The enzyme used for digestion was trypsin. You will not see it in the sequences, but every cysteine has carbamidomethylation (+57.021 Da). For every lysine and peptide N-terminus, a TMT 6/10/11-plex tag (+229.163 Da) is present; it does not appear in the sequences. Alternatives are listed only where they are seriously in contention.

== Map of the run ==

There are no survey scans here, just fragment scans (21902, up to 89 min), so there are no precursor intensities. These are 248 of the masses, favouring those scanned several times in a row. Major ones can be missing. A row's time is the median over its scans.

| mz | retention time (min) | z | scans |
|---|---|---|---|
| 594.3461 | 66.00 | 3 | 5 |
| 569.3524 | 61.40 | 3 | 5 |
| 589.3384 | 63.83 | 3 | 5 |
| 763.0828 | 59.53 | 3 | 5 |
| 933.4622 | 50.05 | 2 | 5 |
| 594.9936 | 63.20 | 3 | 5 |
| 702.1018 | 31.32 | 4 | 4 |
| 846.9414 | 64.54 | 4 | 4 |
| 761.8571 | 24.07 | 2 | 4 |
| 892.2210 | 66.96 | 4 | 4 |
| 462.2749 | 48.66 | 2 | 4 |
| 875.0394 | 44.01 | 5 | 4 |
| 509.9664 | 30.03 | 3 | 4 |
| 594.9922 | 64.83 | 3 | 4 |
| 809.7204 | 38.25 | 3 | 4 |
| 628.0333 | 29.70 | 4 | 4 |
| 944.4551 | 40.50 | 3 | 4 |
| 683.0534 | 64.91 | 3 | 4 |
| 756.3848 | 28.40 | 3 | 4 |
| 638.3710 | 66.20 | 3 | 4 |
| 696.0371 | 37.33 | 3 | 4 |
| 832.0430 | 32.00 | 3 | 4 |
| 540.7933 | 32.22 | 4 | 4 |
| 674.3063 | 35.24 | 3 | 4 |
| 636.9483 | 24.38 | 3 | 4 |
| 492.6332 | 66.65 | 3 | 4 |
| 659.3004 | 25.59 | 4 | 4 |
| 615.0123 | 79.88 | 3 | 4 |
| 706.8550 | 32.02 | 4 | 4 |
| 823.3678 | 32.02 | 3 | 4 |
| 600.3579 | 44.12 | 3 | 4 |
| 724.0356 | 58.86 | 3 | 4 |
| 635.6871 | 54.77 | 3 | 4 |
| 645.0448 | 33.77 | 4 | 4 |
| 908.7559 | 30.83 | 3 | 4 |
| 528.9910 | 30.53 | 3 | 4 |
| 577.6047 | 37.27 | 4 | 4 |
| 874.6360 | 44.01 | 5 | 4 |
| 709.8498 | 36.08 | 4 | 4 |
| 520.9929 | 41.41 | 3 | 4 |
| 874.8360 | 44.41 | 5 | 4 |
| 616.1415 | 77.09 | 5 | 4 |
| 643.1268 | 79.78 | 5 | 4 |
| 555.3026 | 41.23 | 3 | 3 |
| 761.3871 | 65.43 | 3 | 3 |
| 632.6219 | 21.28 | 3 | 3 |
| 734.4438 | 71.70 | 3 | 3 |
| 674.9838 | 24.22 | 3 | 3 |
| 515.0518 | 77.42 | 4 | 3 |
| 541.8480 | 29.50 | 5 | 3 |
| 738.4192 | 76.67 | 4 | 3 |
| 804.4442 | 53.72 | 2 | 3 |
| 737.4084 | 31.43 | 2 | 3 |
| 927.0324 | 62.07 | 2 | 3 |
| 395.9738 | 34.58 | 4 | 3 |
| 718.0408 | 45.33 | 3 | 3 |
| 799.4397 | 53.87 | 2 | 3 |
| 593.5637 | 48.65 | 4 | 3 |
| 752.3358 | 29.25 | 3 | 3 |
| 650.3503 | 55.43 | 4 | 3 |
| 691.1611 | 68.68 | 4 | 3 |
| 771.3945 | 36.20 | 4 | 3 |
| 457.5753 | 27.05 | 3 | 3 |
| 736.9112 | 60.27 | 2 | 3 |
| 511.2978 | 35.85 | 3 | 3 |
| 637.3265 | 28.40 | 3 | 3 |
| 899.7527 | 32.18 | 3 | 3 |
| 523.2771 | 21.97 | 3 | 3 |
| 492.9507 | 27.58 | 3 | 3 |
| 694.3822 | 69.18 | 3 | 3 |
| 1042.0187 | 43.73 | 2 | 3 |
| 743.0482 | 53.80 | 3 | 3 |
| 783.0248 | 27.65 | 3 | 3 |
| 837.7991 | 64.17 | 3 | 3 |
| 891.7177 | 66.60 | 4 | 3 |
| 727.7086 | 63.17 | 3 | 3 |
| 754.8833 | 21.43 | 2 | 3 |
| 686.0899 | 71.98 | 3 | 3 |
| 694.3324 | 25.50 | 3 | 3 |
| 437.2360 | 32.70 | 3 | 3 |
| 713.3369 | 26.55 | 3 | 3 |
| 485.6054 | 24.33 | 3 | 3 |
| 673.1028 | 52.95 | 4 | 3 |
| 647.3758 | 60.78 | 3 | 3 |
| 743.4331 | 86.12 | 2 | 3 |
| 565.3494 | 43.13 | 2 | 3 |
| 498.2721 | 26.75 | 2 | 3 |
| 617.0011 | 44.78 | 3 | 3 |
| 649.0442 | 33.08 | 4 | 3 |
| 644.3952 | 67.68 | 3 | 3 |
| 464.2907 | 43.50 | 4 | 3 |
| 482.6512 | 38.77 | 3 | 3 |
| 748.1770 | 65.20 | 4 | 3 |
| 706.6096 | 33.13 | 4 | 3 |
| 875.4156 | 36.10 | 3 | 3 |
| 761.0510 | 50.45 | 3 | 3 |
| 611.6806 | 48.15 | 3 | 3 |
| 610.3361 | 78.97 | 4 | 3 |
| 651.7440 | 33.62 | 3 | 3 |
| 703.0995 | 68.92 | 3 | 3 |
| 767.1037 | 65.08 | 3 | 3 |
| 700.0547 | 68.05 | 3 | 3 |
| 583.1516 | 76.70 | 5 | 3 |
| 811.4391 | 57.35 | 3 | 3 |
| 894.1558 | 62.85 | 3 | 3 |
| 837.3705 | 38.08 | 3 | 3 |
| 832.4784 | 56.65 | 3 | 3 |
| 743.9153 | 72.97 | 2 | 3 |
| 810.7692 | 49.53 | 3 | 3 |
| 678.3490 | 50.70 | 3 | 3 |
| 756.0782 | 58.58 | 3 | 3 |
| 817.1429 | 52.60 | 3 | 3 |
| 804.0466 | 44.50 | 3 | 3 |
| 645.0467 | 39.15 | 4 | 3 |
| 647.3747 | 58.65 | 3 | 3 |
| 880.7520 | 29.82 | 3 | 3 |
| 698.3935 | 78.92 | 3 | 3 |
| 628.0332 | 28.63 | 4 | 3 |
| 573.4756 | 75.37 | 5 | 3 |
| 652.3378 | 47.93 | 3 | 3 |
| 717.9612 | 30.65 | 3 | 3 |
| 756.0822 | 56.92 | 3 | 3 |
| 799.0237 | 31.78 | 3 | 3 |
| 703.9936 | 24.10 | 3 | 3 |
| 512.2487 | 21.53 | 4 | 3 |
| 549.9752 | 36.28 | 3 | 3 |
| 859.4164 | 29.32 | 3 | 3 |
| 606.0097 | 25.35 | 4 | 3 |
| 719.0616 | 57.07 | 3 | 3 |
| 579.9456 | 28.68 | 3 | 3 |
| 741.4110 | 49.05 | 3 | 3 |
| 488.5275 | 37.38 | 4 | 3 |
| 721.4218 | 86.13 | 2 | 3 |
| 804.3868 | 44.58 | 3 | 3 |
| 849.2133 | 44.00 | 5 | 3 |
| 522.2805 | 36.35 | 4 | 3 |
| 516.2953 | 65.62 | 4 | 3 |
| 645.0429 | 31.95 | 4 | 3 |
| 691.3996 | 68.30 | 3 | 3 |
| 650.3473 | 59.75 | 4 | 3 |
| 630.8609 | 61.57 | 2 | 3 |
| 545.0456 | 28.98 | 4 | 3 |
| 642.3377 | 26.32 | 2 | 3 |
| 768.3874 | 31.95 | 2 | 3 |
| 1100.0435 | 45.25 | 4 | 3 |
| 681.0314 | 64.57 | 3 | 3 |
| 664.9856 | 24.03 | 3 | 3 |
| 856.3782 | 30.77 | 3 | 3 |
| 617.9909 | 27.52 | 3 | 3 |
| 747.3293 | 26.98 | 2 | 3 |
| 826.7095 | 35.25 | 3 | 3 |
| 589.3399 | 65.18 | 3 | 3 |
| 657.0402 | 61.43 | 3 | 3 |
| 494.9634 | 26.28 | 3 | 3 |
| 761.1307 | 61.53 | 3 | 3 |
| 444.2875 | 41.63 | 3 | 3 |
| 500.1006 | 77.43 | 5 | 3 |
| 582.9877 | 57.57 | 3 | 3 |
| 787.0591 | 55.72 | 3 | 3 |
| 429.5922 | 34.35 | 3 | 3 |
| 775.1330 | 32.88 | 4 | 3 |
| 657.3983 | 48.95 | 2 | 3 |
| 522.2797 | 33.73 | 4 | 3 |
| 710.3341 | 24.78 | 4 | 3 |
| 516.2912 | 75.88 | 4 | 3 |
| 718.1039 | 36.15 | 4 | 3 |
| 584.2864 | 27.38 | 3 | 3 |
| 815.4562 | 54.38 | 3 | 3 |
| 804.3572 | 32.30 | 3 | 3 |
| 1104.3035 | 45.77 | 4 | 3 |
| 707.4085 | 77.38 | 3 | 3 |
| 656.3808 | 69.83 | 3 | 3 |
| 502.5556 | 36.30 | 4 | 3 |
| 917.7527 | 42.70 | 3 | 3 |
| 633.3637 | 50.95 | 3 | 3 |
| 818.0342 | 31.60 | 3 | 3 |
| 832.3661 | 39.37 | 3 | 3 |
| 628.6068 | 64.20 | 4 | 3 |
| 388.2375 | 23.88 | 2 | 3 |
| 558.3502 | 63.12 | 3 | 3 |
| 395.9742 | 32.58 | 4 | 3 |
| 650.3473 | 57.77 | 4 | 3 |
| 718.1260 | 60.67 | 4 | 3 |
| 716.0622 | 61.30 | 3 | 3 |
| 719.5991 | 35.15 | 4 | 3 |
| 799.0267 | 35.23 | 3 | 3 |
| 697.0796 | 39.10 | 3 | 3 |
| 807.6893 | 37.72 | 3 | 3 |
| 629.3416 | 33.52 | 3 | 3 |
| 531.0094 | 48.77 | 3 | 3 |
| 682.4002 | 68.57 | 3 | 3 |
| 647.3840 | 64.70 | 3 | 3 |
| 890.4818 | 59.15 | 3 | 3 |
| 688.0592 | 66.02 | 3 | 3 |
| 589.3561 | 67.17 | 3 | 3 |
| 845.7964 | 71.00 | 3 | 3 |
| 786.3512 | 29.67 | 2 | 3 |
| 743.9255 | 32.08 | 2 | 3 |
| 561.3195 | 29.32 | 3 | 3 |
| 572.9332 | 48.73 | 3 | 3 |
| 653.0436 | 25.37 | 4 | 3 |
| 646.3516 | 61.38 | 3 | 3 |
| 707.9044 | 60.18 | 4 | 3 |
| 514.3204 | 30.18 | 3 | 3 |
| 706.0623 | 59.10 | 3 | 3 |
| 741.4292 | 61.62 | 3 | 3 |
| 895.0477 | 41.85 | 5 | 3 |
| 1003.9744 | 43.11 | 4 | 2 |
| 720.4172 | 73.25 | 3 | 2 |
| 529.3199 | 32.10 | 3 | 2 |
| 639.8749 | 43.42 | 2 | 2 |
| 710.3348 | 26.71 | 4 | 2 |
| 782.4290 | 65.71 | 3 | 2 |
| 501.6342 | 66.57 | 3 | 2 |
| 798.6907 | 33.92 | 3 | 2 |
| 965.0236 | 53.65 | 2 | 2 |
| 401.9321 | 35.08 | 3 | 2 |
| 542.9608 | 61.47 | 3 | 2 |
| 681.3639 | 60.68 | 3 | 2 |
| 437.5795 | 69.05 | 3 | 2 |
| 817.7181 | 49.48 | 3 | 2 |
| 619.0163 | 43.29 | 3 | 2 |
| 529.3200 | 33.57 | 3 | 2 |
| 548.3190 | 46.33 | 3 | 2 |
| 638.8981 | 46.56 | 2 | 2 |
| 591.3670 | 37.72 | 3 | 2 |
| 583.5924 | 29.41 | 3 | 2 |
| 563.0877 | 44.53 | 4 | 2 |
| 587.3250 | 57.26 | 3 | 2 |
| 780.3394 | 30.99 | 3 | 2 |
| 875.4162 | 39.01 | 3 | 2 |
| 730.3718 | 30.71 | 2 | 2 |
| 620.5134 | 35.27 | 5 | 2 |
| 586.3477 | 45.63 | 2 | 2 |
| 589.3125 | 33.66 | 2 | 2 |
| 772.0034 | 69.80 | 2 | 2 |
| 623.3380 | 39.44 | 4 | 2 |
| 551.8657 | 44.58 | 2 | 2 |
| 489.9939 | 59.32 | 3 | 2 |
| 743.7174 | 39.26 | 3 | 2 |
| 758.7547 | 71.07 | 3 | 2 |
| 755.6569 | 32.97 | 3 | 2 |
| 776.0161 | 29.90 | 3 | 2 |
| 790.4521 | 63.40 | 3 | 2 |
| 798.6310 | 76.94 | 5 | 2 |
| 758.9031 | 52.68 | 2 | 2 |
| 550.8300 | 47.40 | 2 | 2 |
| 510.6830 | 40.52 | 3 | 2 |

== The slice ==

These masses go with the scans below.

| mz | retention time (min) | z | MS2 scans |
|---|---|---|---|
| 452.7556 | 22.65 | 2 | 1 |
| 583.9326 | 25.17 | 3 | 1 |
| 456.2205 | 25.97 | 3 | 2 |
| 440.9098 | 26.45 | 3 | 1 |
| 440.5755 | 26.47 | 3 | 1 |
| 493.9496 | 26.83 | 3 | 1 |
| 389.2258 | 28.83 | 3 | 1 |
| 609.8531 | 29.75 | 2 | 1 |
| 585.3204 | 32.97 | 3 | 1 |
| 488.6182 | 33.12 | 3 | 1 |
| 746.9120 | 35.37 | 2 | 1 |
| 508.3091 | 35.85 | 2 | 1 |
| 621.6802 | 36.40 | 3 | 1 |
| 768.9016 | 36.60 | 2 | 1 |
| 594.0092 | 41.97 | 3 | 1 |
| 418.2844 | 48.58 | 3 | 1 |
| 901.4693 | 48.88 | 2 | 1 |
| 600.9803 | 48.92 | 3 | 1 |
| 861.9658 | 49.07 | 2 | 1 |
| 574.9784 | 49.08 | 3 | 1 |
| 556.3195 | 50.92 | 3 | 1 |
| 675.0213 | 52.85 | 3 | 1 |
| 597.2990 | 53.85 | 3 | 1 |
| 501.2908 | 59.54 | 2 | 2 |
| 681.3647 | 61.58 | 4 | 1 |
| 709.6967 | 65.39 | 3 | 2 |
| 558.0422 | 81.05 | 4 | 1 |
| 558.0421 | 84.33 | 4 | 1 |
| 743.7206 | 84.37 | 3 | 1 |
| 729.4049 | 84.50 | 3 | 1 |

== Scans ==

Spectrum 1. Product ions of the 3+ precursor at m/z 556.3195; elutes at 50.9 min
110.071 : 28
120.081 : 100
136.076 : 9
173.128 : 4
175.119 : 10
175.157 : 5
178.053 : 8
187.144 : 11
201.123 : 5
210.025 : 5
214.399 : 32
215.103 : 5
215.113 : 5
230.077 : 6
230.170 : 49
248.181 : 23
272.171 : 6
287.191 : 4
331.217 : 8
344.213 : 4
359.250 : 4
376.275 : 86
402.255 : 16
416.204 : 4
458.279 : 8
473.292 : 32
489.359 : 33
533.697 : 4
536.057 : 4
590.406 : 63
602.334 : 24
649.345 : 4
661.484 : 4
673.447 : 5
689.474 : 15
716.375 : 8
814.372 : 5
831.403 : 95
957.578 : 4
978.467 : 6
Best hit: TAAENDFVTLK, near certain, 99%
Fragment assignments:
m/z 376.275: y1
m/z 489.359: y2
m/z 590.406: y3
m/z 689.474: y4
m/z 331.217: b1
m/z 402.255: b2
m/z 473.292: b3
m/z 602.334: b4
m/z 716.375: b5
m/z 831.403: b6
m/z 978.467: b7
m/z 359.250: y1-NH3
m/z 287.191: y3-NH3(2+)
m/z 814.372: b6-NH3
m/z 173.128: internal VT-CO
m/z 201.123: internal VT
m/z 230.077: internal ND
m/z 120.081: imm(F)
m/z 230.170: intact tag

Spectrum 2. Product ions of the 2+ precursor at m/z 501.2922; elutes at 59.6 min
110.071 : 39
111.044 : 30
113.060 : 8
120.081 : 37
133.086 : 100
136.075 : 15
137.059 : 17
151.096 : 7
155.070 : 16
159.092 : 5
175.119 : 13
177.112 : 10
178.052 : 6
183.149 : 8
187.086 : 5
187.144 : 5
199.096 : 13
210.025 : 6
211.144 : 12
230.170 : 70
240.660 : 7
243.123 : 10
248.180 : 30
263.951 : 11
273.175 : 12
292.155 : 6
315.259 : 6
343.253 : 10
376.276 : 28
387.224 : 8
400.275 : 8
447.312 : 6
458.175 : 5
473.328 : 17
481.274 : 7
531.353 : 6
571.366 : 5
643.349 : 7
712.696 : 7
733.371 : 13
Best hit: unidentified

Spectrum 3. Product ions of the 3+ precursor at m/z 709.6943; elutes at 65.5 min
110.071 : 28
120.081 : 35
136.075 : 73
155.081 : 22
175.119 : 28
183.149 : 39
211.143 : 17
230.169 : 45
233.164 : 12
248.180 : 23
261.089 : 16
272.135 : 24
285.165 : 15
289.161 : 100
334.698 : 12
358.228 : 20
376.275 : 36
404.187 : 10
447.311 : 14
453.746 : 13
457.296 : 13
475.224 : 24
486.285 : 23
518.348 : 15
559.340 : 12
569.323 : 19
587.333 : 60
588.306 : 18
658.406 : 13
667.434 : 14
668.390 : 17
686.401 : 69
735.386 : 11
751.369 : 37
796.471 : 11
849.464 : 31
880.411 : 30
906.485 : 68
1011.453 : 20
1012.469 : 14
Best hit: QQTVYGPLMEYIADNR, near certain, 99%
Fragment assignments:
m/z 175.119: y1
m/z 289.161: y2
m/z 404.187: y3
m/z 475.224: y4
m/z 588.306: y5
m/z 751.369: y6
m/z 880.411: y7
m/z 1011.453: y8
m/z 358.228: b1
m/z 486.285: b2
m/z 587.333: b3
m/z 686.401: b4
m/z 849.464: b5
m/z 906.485: b6
m/z 272.135: y2-NH3
m/z 569.323: b3-H2O
m/z 668.390: b4-H2O
m/z 559.340: a3
m/z 658.406: a4
m/z 155.081: internal GP
m/z 183.149: internal PL-CO
m/z 211.143: internal PL
m/z 261.089: internal ME
m/z 136.075: imm(Y)
m/z 230.169: intact tag

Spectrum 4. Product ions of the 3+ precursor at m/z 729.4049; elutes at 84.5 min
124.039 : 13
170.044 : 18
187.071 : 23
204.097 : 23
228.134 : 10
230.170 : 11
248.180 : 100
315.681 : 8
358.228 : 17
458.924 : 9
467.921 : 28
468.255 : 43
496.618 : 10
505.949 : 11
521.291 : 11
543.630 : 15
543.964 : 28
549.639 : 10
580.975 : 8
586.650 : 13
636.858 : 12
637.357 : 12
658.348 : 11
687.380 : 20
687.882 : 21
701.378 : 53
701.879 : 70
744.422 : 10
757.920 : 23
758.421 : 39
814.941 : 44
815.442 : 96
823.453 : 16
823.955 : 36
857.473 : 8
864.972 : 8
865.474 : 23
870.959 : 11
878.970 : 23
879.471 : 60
Best hit: not identified

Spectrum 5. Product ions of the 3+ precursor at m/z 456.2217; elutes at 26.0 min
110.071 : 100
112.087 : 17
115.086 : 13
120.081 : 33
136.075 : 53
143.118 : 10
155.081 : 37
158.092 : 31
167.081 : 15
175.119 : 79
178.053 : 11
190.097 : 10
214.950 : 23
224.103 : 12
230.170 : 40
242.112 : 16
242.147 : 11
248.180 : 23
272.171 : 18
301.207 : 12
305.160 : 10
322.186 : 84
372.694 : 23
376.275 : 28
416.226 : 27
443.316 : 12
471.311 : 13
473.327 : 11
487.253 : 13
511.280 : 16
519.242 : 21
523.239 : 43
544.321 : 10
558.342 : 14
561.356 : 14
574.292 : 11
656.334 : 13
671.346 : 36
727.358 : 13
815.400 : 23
Best hit: ADRGDEGDFR, near certain, 99%
Fragment assignments:
m/z 175.119: y1
m/z 322.186: y2
m/z 301.207: b1
m/z 372.694: b5(2+)
m/z 523.239: b8(2+)
m/z 158.092: y1-NH3
m/z 305.160: y2-NH3
m/z 727.358: b5-NH3
m/z 112.087: imm(R-NH3)
m/z 120.081: imm(F)
m/z 230.170: intact tag

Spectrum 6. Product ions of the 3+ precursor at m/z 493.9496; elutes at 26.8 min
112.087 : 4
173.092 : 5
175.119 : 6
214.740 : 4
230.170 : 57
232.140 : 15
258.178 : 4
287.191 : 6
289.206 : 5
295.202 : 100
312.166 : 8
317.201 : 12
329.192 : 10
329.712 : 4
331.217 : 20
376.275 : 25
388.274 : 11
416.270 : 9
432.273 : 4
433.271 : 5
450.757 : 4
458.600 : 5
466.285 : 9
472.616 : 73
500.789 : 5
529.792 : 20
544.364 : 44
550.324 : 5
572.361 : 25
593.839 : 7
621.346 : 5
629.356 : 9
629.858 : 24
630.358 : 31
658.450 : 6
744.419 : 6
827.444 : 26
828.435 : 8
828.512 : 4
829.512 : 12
Best hit: SVGVM[+15.9949]GDGRK, near certain, 99%
Fragment assignments:
m/z 376.275: y1
m/z 295.202: y3(2+)
m/z 317.201: b1
m/z 416.270: b2
m/z 572.361: b4
m/z 258.178: y2-NH3(2+)
m/z 744.419: y5-NH3
m/z 827.444: b7-CH4SO
m/z 289.206: a1
m/z 388.274: a2
m/z 544.364: a4
m/z 472.616: precursor-CH4SO(3+)
m/z 112.087: imm(R-NH3)
m/z 230.170: intact tag

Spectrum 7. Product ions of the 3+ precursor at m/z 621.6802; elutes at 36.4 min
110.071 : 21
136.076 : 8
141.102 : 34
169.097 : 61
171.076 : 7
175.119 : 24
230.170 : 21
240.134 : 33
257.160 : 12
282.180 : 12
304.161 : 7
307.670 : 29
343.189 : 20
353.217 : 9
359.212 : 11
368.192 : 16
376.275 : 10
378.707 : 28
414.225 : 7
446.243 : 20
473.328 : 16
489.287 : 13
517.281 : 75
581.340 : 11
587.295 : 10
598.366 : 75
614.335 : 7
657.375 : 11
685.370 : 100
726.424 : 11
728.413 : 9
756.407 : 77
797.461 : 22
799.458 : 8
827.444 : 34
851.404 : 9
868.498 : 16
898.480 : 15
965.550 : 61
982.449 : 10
Best hit: ESAPAAAAPAAQPALAAR, near certain, 99%
Fragment assignments:
m/z 175.119: y1
m/z 598.366: y6
m/z 726.424: y7
m/z 797.461: y8
m/z 868.498: y9
m/z 965.550: y10
m/z 359.212: b1
m/z 446.243: b2
m/z 517.281: b3
m/z 614.335: b4
m/z 685.370: b5
m/z 756.407: b6
m/z 827.444: b7
m/z 898.480: b8
m/z 581.340: y6-NH3
m/z 489.287: a3
m/z 657.375: a5
m/z 728.413: a6
m/z 141.102: internal AP-CO
m/z 169.097: internal AP
m/z 240.134: internal APA
m/z 282.180: internal PAL
m/z 353.217: internal PALA
m/z 368.192: internal PAAQ
m/z 230.170: intact tag

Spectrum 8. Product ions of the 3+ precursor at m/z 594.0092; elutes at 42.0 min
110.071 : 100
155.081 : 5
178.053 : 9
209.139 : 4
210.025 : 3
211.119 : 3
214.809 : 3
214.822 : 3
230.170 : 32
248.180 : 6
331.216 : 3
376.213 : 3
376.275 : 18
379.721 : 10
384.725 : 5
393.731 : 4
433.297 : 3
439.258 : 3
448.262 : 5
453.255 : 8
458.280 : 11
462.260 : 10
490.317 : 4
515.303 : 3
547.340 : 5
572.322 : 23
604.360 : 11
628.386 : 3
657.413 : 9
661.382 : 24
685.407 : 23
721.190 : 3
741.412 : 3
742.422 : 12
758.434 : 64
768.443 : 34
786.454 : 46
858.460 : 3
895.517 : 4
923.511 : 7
Best hit: LDNITHVPGGGNK, near certain, 99%
Fragment assignments:
m/z 376.275: y1
m/z 490.317: y2
m/z 547.340: y3
m/z 604.360: y4
m/z 661.382: y5
m/z 758.434: y6
m/z 379.721: y6(2+)
m/z 458.280: b2
m/z 572.322: b3
m/z 685.407: b4
m/z 786.454: b5
m/z 923.511: b6
m/z 462.260: b6(2+)
m/z 741.412: y6-NH3
m/z 768.443: b5-H2O
m/z 453.255: b6-H2O(2+)
m/z 657.413: a4
m/z 895.517: a6
m/z 155.081: internal PG
m/z 110.071: imm(H)
m/z 230.170: intact tag

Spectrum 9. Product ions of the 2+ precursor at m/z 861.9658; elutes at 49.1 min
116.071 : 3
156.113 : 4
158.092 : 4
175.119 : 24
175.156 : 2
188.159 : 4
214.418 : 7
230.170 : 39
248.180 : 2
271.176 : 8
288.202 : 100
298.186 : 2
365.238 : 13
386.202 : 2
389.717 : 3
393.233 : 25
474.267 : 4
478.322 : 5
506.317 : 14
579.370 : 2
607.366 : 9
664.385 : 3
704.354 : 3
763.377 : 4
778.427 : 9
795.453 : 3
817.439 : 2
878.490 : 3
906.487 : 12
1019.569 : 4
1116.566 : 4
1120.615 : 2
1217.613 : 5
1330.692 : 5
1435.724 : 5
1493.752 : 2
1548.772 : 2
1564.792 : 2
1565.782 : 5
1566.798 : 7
Best hit: YLTGNQLTEADIR, near certain, 99%
Fragment assignments:
m/z 175.119: y1
m/z 288.202: y2
m/z 474.267: y4
m/z 704.354: y6
m/z 817.439: y7
m/z 1116.566: y10
m/z 1217.613: y11
m/z 1330.692: y12
m/z 393.233: b1
m/z 506.317: b2
m/z 607.366: b3
m/z 664.385: b4
m/z 778.427: b5
m/z 906.487: b6
m/z 1019.569: b7
m/z 1120.615: b8
m/z 1435.724: b11
m/z 158.092: y1-NH3
m/z 271.176: y2-NH3
m/z 386.202: y3-NH3
m/z 365.238: a1
m/z 478.322: a2
m/z 579.370: a3
m/z 878.490: a6
m/z 230.170: intact tag

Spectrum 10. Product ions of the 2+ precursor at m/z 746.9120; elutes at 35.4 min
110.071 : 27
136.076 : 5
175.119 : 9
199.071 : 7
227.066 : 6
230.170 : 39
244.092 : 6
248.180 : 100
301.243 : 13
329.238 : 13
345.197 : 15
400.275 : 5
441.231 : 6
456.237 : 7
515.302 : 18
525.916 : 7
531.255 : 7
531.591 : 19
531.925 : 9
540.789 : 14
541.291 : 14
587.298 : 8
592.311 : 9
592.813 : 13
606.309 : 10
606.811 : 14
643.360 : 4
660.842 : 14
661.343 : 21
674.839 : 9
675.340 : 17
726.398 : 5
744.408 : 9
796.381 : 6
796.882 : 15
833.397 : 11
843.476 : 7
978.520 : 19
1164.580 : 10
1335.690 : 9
Best hit: VADGATVVSTSTR, near certain, 99%
Fragment assignments:
m/z 175.119: y1
m/z 978.520: y10
m/z 1164.580: y12
m/z 329.238: b1
m/z 400.275: b2
m/z 515.302: b3
m/z 643.360: b5
m/z 744.408: b6
m/z 843.476: b7
m/z 726.398: b6-H2O
m/z 301.243: a1
m/z 244.092: internal ADG
m/z 230.170: intact tag

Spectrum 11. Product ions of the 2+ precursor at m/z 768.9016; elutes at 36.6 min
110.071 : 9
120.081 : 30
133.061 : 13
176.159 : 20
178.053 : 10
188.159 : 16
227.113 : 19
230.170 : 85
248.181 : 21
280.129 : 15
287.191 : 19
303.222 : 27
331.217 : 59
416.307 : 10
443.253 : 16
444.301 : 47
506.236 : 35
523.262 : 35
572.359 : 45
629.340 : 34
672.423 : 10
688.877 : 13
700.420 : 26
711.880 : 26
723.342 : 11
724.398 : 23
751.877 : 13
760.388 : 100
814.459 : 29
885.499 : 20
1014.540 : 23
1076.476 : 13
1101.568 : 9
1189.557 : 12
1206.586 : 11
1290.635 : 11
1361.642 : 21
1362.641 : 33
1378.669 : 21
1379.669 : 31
Best hit: TLQQNAESRFN, near certain, 99%
Fragment assignments:
m/z 133.061: y1
m/z 280.129: y2
m/z 523.262: y4
m/z 723.342: y6
m/z 1206.586: y10
m/z 331.217: b1
m/z 444.301: b2
m/z 572.359: b3
m/z 700.420: b4
m/z 814.459: b5
m/z 885.499: b6
m/z 1014.540: b7
m/z 1101.568: b8
m/z 629.340: b9(2+)
m/z 506.236: y4-NH3
m/z 1076.476: y9-NH3
m/z 1189.557: y10-NH3
m/z 303.222: a1
m/z 416.307: a2
m/z 672.423: a4
m/z 760.388: precursor-NH3(2+)
m/z 120.081: imm(F)
m/z 230.170: intact tag

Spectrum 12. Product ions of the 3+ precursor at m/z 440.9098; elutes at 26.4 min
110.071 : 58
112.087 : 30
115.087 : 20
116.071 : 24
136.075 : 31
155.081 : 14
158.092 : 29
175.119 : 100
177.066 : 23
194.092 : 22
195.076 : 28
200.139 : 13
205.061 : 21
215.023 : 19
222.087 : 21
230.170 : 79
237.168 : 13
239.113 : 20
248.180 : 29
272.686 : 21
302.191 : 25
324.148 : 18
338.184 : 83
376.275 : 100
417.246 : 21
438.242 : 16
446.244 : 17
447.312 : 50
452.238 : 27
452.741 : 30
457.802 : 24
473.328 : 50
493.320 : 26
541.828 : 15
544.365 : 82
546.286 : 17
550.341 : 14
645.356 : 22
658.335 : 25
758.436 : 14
Best hit: SRSDVELER via the M+1 peak, near certain, 98%
Fragment assignments:
m/z 175.119: y1
m/z 417.246: y3
m/z 546.286: y4
m/z 645.356: y5
m/z 338.184: b4(2+)
m/z 452.238: b6(2+)
m/z 158.092: y1-NH3
m/z 658.335: b4-NH3
m/z 112.087: imm(R-NH3)
m/z 230.170: intact tag
m/z 452.741: b6(2+)+i

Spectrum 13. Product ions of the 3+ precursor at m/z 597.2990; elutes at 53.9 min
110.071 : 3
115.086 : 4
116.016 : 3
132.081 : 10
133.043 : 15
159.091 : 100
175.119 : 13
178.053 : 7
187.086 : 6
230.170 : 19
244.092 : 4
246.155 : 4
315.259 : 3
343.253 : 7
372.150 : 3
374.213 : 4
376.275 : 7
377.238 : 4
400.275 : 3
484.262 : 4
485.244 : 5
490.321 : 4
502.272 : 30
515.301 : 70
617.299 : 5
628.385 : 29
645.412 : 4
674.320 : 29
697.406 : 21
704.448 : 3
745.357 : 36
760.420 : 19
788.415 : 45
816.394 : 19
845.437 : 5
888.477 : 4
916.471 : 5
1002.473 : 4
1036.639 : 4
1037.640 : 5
Best hit: IGDLCWAAGDQQAR, near certain, 99%
Fragment assignments:
m/z 175.119: y1
m/z 246.155: y2
m/z 374.213: y3
m/z 502.272: y4
m/z 617.299: y5
m/z 674.320: y6
m/z 745.357: y7
m/z 816.394: y8
m/z 1002.473: y9
m/z 343.253: b1
m/z 400.275: b2
m/z 515.301: b3
m/z 628.385: b4
m/z 788.415: b5
m/z 484.262: y4-H2O
m/z 485.244: y4-NH3
m/z 315.259: a1
m/z 760.420: a5
m/z 244.092: internal DQ
m/z 372.150: internal DQQ
m/z 133.043: imm(C(cam))
m/z 159.091: imm(W)
m/z 230.170: intact tag

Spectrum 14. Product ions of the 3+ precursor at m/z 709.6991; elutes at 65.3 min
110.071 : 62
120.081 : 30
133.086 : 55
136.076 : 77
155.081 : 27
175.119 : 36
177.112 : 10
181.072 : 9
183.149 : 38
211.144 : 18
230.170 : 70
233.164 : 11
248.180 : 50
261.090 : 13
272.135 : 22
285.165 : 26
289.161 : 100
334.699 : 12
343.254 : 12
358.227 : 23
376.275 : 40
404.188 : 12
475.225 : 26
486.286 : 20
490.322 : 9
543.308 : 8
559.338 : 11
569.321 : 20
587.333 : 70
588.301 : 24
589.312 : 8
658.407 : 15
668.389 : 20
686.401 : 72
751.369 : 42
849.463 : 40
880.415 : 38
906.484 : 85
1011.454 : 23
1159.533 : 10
The same precursor as scan 3 and at about the same time. Recurring here: that scan's b6, y1, y2, y3, y4, y6, y7 and y8.
Best hit: QQTVYGPLMEYIADNR, near certain, 99%
Fragment assignments:
m/z 175.119: y1
m/z 289.161: y2
m/z 404.188: y3
m/z 475.225: y4
m/z 751.369: y6
m/z 880.415: y7
m/z 1011.454: y8
m/z 358.227: b1
m/z 486.286: b2
m/z 587.333: b3
m/z 686.401: b4
m/z 849.463: b5
m/z 906.484: b6
m/z 272.135: y2-NH3
m/z 569.321: b3-H2O
m/z 668.389: b4-H2O
m/z 559.338: a3
m/z 658.407: a4
m/z 155.081: internal GP
m/z 183.149: internal PL-CO
m/z 211.144: internal PL
m/z 261.090: internal ME
m/z 136.076: imm(Y)
m/z 230.170: intact tag

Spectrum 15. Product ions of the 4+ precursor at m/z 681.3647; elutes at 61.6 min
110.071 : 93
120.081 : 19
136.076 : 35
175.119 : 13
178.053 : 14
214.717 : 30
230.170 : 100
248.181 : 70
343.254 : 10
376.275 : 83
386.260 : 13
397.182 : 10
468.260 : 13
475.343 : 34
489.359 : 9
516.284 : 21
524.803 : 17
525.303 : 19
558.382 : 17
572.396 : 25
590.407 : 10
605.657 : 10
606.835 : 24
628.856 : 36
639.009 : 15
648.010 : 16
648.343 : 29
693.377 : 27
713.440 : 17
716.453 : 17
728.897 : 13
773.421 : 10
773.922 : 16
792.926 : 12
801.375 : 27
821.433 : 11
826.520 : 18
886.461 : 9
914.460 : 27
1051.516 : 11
Best hit: EAIRESLLDEAQGADCLM[+15.9949]VK, very likely, 85%
Fragment assignments:
m/z 376.275: y1
m/z 475.343: y2
m/z 628.856: b9(2+)
m/z 693.377: b10(2+)
m/z 728.897: b11(2+)
m/z 792.926: b12(2+)
m/z 821.433: b13(2+)
m/z 914.460: b15(2+)
m/z 558.382: y3-CH4SO
m/z 230.170: intact tag

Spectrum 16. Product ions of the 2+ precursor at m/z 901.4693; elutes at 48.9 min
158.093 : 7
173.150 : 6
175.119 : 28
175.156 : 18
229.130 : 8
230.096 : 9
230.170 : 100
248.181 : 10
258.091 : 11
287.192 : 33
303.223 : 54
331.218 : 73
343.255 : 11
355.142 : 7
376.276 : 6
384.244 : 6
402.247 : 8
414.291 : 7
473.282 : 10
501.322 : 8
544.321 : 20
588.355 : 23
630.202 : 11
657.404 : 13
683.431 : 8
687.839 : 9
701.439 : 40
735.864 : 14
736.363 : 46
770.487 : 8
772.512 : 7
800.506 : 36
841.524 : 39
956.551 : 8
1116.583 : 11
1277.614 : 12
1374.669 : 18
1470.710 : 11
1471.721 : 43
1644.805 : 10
Best hit: TPPCCDALIAAGVAR via the M+1 peak, near certain, 99%
Fragment assignments:
m/z 175.119: y1
m/z 402.247: y4
m/z 473.282: y5
m/z 544.321: y6
m/z 657.404: y7
m/z 770.487: y8
m/z 841.524: y9
m/z 956.551: y10
m/z 1116.583: y11
m/z 1470.710: y14
m/z 735.864: y14(2+)
m/z 331.218: b1
m/z 158.093: y1-NH3
m/z 229.130: y2-NH3
m/z 303.223: a1
m/z 355.142: internal PPC
m/z 630.202: internal PPCCD
m/z 230.170: intact tag
m/z 736.363: y14(2+)+i
m/z 1471.721: y14+i

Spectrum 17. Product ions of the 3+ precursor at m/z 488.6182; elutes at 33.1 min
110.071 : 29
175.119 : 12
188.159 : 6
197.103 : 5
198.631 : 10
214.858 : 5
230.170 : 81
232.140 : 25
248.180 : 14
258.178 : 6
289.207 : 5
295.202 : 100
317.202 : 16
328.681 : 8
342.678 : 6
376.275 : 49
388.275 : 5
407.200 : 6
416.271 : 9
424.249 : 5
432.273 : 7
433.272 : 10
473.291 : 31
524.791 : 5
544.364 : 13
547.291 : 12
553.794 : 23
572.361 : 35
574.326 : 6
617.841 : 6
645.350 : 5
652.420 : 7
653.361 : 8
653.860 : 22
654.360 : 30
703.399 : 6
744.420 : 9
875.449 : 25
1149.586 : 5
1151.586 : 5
Relative to scan 6, this peptide measures about 15.99 Da lighter. Shared peaks include scan 6's b1, b2, b4, y1 and y3(2+).
Best hit: SVGVMGDGRK, near certain, 99%
Fragment assignments:
m/z 376.275: y1
m/z 295.202: y3(2+)
m/z 524.791: y8(2+)
m/z 574.326: y9(2+)
m/z 317.202: b1
m/z 416.271: b2
m/z 473.291: b3
m/z 572.361: b4
m/z 703.399: b5
m/z 875.449: b7
m/z 258.178: y2-NH3(2+)
m/z 744.420: y5-NH3
m/z 289.207: a1
m/z 388.275: a2
m/z 544.364: a4
m/z 230.170: intact tag

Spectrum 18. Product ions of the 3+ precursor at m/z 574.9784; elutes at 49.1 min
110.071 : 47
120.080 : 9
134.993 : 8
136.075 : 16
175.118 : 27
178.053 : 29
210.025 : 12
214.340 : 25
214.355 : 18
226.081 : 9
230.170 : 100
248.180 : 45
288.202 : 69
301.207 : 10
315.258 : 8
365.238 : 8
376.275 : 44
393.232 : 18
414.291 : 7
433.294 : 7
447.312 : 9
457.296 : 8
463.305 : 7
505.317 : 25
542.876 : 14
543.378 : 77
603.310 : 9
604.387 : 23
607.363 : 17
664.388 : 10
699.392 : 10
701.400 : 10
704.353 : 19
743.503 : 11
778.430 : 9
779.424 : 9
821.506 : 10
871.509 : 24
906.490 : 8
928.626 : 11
The same neutral mass as scan 9, in a different charge state and at about the same time. Shared peaks include scan 9's b1, b3, b4, b5, b6, y1, y2 and y6.
Best hit: YLTGNQLTEADIR, near certain, 99%
Fragment assignments:
m/z 175.118: y1
m/z 288.202: y2
m/z 603.310: y5
m/z 704.353: y6
m/z 393.232: b1
m/z 607.363: b3
m/z 664.388: b4
m/z 778.430: b5
m/z 906.490: b6
m/z 365.238: a1
m/z 136.075: imm(Y)
m/z 230.170: intact tag

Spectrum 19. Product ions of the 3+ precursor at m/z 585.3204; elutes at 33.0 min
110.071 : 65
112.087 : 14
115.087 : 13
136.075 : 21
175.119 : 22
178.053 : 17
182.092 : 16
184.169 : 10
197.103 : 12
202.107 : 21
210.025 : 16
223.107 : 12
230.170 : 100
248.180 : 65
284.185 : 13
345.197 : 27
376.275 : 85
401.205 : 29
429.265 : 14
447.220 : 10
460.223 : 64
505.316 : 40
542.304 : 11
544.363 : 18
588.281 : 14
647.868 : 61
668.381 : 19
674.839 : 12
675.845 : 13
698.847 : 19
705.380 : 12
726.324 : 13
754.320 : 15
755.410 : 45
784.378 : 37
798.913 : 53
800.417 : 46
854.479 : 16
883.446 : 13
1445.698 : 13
Best hit: DDQGRVVSYEK, near certain, 99%
Fragment assignments:
m/z 376.275: y1
m/z 505.316: y2
m/z 668.381: y3
m/z 755.410: y4
m/z 854.479: y5
m/z 647.868: y9(2+)
m/z 705.380: y10(2+)
m/z 345.197: b1
m/z 460.223: b2
m/z 588.281: b3
m/z 401.205: b5(2+)
m/z 784.378: b5-NH3
m/z 883.446: b6-NH3
m/z 112.087: imm(R-NH3)
m/z 136.075: imm(Y)
m/z 230.170: intact tag

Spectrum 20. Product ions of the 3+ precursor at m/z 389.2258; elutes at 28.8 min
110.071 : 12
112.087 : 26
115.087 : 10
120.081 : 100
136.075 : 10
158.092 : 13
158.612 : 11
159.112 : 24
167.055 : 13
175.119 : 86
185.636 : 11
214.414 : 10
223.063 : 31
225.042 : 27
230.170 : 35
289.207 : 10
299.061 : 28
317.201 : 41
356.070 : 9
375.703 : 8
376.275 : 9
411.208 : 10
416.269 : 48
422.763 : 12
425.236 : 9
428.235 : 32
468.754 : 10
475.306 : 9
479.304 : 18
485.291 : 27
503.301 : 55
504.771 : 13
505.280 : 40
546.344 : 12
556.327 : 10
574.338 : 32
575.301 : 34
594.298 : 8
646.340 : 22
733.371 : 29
Best hit: SVSAFNRR, near certain, 99%
Fragment assignments:
m/z 175.119: y1
m/z 375.703: y6(2+)
m/z 425.236: y7(2+)
m/z 317.201: b1
m/z 416.269: b2
m/z 503.301: b3
m/z 574.338: b4
m/z 158.092: y1-NH3
m/z 428.235: y3-NH3
m/z 575.301: y4-NH3
m/z 646.340: y5-NH3
m/z 733.371: y6-NH3
m/z 485.291: b3-H2O
m/z 556.327: b4-H2O
m/z 289.207: a1
m/z 475.306: a3
m/z 546.344: a4
m/z 112.087: imm(R-NH3)
m/z 120.081: imm(F)
m/z 230.170: intact tag

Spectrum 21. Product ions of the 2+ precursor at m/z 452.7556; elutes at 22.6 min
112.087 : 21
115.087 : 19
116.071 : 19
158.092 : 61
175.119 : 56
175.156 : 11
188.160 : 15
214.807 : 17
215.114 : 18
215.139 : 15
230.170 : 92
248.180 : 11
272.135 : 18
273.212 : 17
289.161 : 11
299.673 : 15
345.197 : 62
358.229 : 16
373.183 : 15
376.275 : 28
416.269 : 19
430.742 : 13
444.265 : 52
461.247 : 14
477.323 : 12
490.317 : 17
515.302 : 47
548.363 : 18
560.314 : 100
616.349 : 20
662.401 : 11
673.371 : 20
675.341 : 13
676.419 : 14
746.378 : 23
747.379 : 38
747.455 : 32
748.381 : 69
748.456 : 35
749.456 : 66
Best hit: DVATGGR, near certain, 99%
Fragment assignments:
m/z 175.119: y1
m/z 289.161: y3
m/z 461.247: y5
m/z 560.314: y6
m/z 345.197: b1
m/z 444.265: b2
m/z 515.302: b3
m/z 616.349: b4
m/z 673.371: b5
m/z 158.092: y1-NH3
m/z 215.114: y2-NH3
m/z 272.135: y3-NH3
m/z 373.183: y4-NH3
m/z 416.269: a2
m/z 112.087: imm(R-NH3)
m/z 230.170: intact tag

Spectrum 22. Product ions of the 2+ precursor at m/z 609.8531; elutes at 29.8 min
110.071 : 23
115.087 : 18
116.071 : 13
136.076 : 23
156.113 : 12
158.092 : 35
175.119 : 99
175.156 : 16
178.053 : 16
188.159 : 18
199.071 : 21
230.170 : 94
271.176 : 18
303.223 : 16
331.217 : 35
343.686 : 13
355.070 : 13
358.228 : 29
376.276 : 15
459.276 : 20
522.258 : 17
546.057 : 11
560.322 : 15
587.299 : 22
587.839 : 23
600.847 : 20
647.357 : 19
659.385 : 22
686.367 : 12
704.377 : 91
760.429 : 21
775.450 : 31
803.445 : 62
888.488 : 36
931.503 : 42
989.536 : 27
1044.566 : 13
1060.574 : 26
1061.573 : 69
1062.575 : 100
Best hit: TQTSGVQIR, near certain, 99%
Fragment assignments:
m/z 175.119: y1
m/z 659.385: y6
m/z 760.429: y7
m/z 888.488: y8
m/z 331.217: b1
m/z 459.276: b2
m/z 560.322: b3
m/z 647.357: b4
m/z 704.377: b5
m/z 803.445: b6
m/z 931.503: b7
m/z 158.092: y1-NH3
m/z 271.176: y2-NH3
m/z 686.367: b5-H2O
m/z 303.223: a1
m/z 775.450: a6
m/z 600.847: precursor-H2O(2+)
m/z 230.170: intact tag

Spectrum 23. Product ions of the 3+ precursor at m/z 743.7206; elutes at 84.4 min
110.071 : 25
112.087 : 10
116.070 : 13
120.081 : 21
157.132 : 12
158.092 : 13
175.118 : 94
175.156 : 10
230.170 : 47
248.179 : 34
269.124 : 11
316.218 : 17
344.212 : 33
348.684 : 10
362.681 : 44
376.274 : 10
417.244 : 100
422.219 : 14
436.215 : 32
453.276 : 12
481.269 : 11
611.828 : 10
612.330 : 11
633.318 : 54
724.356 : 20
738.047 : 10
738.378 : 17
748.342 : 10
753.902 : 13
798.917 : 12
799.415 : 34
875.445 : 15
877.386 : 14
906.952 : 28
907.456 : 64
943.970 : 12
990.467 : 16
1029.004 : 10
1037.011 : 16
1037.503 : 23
Best hit: NHGGEFVLRIEDTDLER, near certain, 99%
Fragment assignments:
m/z 175.118: y1
m/z 417.244: y3
m/z 633.318: y5
m/z 748.342: y6
m/z 877.386: y7
m/z 990.467: y8
m/z 344.212: b1
m/z 481.269: b2
m/z 724.356: b5
m/z 362.681: b5(2+)
m/z 436.215: b6(2+)
m/z 798.917: b12(2+)
m/z 906.952: b14(2+)
m/z 158.092: y1-NH3
m/z 611.828: b9-NH3(2+)
m/z 316.218: a1
m/z 453.276: a2
m/z 738.047: precursor-NH3(3+)
m/z 110.071: imm(H)
m/z 112.087: imm(R-NH3)
m/z 120.081: imm(F)
m/z 230.170: intact tag
m/z 612.330: b9-NH3(2+)+i
m/z 738.378: precursor-NH3(3+)+i

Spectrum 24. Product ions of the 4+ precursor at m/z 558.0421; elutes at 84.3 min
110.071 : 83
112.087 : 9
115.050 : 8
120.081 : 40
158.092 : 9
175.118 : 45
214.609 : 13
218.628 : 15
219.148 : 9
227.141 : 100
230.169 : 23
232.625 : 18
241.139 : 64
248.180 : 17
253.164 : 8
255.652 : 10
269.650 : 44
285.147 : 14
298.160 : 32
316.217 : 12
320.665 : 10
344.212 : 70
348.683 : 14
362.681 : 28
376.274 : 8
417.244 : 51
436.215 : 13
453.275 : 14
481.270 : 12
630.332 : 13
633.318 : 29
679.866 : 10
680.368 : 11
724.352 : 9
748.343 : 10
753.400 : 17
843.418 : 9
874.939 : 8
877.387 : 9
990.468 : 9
Same neutral mass as scan 23, at another charge and at about the same time. The peaks in common include that scan's b5(2+), b6(2+), y1, y3, y5, y6, y7 and y8.
Best hit: NHGGEFVLRIEDTDLER, near certain, 99%
Fragment assignments:
m/z 175.118: y1
m/z 417.244: y3
m/z 633.318: y5
m/z 748.343: y6
m/z 877.387: y7
m/z 990.468: y8
m/z 630.332: y10(2+)
m/z 679.866: y11(2+)
m/z 753.400: y12(2+)
m/z 874.939: y15(2+)
m/z 344.212: b1
m/z 481.270: b2
m/z 241.139: b2(2+)
m/z 269.650: b3(2+)
m/z 298.160: b4(2+)
m/z 724.352: b5
m/z 362.681: b5(2+)
m/z 436.215: b6(2+)
m/z 158.092: y1-NH3
m/z 232.625: b2-NH3(2+)
m/z 316.217: a1
m/z 453.275: a2
m/z 115.050: internal GG
m/z 110.071: imm(H)
m/z 112.087: imm(R-NH3)
m/z 120.081: imm(F)
m/z 230.169: intact tag
m/z 680.368: y11(2+)+i

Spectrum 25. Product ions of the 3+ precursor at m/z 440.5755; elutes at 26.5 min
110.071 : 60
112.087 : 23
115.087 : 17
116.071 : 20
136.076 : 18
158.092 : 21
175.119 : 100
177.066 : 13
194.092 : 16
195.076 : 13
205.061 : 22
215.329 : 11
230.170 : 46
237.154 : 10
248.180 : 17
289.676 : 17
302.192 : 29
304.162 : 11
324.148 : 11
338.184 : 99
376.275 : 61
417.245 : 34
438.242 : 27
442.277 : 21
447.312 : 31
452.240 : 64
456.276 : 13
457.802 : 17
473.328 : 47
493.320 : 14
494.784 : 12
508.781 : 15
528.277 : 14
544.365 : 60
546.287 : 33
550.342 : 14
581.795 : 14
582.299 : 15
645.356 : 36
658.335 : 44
Best hit: SRSDVELER, near certain, 99%
Fragment assignments:
m/z 175.119: y1
m/z 304.162: y2
m/z 417.245: y3
m/z 546.287: y4
m/z 645.356: y5
m/z 237.154: b2(2+)
m/z 338.184: b4(2+)
m/z 452.240: b6(2+)
m/z 508.781: b7(2+)
m/z 158.092: y1-NH3
m/z 528.277: y4-H2O
m/z 456.276: b2-NH3
m/z 658.335: b4-NH3
m/z 112.087: imm(R-NH3)
m/z 230.170: intact tag

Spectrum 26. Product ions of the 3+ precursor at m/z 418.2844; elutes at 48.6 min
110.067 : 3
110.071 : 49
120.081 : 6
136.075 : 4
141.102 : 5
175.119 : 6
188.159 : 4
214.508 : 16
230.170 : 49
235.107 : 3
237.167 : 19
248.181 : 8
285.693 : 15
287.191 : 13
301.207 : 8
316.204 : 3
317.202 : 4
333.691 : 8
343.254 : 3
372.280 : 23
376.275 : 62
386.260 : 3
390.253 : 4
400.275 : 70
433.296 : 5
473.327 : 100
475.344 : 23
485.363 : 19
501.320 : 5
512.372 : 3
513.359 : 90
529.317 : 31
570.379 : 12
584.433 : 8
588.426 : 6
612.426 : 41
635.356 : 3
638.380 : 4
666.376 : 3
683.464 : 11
Best hit: GLIVAPPK, near certain, 99%
Fragment assignments:
m/z 376.275: y1
m/z 473.327: y2
m/z 237.167: y2(2+)
m/z 570.379: y3
m/z 285.693: y3(2+)
m/z 287.191: b1
m/z 400.275: b2
m/z 513.359: b3
m/z 612.426: b4
m/z 683.464: b5
m/z 372.280: a2
m/z 485.363: a3
m/z 584.433: a4
m/z 230.170: intact tag

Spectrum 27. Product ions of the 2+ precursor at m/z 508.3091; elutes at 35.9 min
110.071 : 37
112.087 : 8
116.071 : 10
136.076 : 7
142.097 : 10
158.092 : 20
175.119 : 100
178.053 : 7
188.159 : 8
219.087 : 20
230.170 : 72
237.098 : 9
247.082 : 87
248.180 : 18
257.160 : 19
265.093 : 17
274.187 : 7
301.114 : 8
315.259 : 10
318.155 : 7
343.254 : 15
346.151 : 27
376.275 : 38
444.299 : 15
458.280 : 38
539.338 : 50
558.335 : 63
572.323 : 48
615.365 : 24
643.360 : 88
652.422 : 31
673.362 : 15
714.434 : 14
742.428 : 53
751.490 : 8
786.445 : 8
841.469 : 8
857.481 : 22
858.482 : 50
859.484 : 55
Best hit: IDNAVVR, near certain, 99%
Fragment assignments:
m/z 175.119: y1
m/z 274.187: y2
m/z 558.335: y5
m/z 673.362: y6
m/z 343.254: b1
m/z 458.280: b2
m/z 572.323: b3
m/z 643.360: b4
m/z 742.428: b5
m/z 158.092: y1-NH3
m/z 257.160: y2-NH3
m/z 315.259: a1
m/z 615.365: a4
m/z 714.434: a5
m/z 301.114: internal DNA
m/z 112.087: imm(R-NH3)
m/z 230.170: intact tag

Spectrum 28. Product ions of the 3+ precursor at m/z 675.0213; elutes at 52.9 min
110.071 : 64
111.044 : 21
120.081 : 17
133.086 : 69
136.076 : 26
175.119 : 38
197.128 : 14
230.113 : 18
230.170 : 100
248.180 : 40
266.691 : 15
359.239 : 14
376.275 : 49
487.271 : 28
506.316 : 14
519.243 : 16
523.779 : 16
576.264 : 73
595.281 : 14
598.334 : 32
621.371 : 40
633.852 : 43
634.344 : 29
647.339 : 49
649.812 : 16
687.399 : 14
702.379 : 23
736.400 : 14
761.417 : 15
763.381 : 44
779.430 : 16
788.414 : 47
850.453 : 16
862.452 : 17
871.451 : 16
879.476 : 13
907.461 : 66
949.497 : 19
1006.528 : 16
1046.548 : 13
Best hit: ECGVLTQVGNDYVIAR, near certain, 99%
Fragment assignments:
m/z 175.119: y1
m/z 359.239: y3
m/z 621.371: y5
m/z 736.400: y6
m/z 907.461: y8
m/z 1006.528: y9
m/z 519.243: b2
m/z 576.264: b3
m/z 788.414: b5
m/z 871.451: b6-H2O
m/z 136.076: imm(Y)
m/z 230.170: intact tag

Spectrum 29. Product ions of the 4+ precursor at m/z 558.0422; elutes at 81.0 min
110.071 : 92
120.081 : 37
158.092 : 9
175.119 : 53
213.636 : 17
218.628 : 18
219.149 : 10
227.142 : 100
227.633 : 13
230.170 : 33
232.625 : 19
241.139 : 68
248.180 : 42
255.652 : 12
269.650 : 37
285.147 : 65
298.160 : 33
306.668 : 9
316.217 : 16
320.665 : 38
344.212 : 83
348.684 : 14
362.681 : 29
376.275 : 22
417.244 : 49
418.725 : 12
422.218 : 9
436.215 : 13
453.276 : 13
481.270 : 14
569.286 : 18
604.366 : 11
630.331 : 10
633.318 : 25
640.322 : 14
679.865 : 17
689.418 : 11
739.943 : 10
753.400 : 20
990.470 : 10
The same neutral mass as scan 23, at another charge, but 3 min earlier. The peaks in common include that scan's b1, b2, b5(2+), b6(2+), y1, y3, y5 and y8.
Best hit: NHGGEFVLRIEDTDLER, near certain, 99%
Fragment assignments:
m/z 175.119: y1
m/z 417.244: y3
m/z 633.318: y5
m/z 990.470: y8
m/z 630.331: y10(2+)
m/z 679.865: y11(2+)
m/z 753.400: y12(2+)
m/z 344.212: b1
m/z 481.270: b2
m/z 241.139: b2(2+)
m/z 269.650: b3(2+)
m/z 298.160: b4(2+)
m/z 362.681: b5(2+)
m/z 436.215: b6(2+)
m/z 158.092: y1-NH3
m/z 232.625: b2-NH3(2+)
m/z 316.217: a1
m/z 453.276: a2
m/z 110.071: imm(H)
m/z 120.081: imm(F)
m/z 230.170: intact tag

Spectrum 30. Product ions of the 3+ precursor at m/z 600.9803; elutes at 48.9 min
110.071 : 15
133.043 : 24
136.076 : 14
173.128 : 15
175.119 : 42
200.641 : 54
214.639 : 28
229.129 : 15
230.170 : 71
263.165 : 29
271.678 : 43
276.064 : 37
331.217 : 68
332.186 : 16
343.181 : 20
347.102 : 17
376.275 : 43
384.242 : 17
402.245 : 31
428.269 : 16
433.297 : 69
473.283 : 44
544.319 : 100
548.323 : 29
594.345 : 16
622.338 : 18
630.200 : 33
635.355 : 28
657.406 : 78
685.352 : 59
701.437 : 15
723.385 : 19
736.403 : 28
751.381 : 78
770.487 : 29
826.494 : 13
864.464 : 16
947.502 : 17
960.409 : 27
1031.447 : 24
Best hit: TPPCCDALIAAGVAR, near certain, 99%
Fragment assignments:
m/z 175.119: y1
m/z 402.245: y4
m/z 473.283: y5
m/z 544.319: y6
m/z 657.406: y7
m/z 770.487: y8
m/z 331.217: b1
m/z 428.269: b2
m/z 685.352: b4
m/z 960.409: b6
m/z 1031.447: b7
m/z 229.129: y2-NH3
m/z 347.102: internal CDA
m/z 630.200: internal PPCCD
m/z 133.043: imm(C(cam))
m/z 230.170: intact tag

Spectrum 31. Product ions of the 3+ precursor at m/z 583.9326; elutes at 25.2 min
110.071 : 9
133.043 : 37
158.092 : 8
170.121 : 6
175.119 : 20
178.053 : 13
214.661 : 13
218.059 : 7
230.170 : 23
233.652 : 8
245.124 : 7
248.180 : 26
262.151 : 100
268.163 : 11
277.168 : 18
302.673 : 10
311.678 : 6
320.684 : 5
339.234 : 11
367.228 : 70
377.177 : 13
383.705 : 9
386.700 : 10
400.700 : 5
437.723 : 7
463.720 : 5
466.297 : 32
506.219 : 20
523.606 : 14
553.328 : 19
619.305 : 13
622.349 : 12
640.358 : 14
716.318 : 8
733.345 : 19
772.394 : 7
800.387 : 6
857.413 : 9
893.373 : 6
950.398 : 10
Best hit: HVSSCGCNIEDSR, near certain, 99%
Fragment assignments:
m/z 175.119: y1
m/z 262.151: y2
m/z 377.177: y3
m/z 506.219: y4
m/z 619.305: y5
m/z 733.345: y6
m/z 893.373: y7
m/z 950.398: y8
m/z 367.228: b1
m/z 466.297: b2
m/z 233.652: b2(2+)
m/z 553.328: b3
m/z 277.168: b3(2+)
m/z 640.358: b4
m/z 320.684: b4(2+)
m/z 800.387: b5
m/z 400.700: b5(2+)
m/z 857.413: b6
m/z 158.092: y1-NH3
m/z 245.124: y2-NH3
m/z 716.318: y6-NH3
m/z 268.163: b3-H2O(2+)
m/z 622.349: b4-H2O
m/z 311.678: b4-H2O(2+)
m/z 339.234: a1
m/z 772.394: a5
m/z 218.059: internal CG
m/z 110.071: imm(H)
m/z 133.043: imm(C(cam))
m/z 230.170: intact tag

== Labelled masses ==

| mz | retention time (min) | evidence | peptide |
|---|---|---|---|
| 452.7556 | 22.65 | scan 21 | DVATGGR |
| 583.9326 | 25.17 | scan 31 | HVSSCGCNIEDSR |
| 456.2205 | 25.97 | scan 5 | ADRGDEGDFR |
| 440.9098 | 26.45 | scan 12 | SRSDVELER via the M+1 peak |
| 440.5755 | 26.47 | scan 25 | SRSDVELER |
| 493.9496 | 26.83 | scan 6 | SVGVM[+15.9949]GDGRK |
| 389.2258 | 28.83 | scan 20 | SVSAFNRR |
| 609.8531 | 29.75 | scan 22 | TQTSGVQIR |
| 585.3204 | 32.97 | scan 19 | DDQGRVVSYEK |
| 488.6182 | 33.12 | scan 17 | SVGVMGDGRK |
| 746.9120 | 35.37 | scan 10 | VADGATVVSTSTR |
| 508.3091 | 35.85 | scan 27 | IDNAVVR |
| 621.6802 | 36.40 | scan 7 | ESAPAAAAPAAQPALAAR |
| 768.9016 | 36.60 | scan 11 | TLQQNAESRFN |
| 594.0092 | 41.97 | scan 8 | LDNITHVPGGGNK |
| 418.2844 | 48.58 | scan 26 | GLIVAPPK |
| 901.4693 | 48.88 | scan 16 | TPPCCDALIAAGVAR via the M+1 peak |
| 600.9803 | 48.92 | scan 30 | TPPCCDALIAAGVAR |
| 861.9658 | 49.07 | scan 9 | YLTGNQLTEADIR |
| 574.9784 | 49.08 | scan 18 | YLTGNQLTEADIR |
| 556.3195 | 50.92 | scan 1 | TAAENDFVTLK |
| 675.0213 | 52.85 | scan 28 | ECGVLTQVGNDYVIAR |
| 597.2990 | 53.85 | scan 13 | IGDLCWAAGDQQAR |
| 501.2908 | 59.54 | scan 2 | no label |
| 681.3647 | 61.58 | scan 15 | EAIRESLLDEAQGADCLM[+15.9949]VK |
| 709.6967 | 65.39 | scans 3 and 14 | QQTVYGPLMEYIADNR |
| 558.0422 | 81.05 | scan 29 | NHGGEFVLRIEDTDLER |
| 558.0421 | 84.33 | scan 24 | NHGGEFVLRIEDTDLER |
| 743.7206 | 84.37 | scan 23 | NHGGEFVLRIEDTDLER |
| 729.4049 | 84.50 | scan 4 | no label |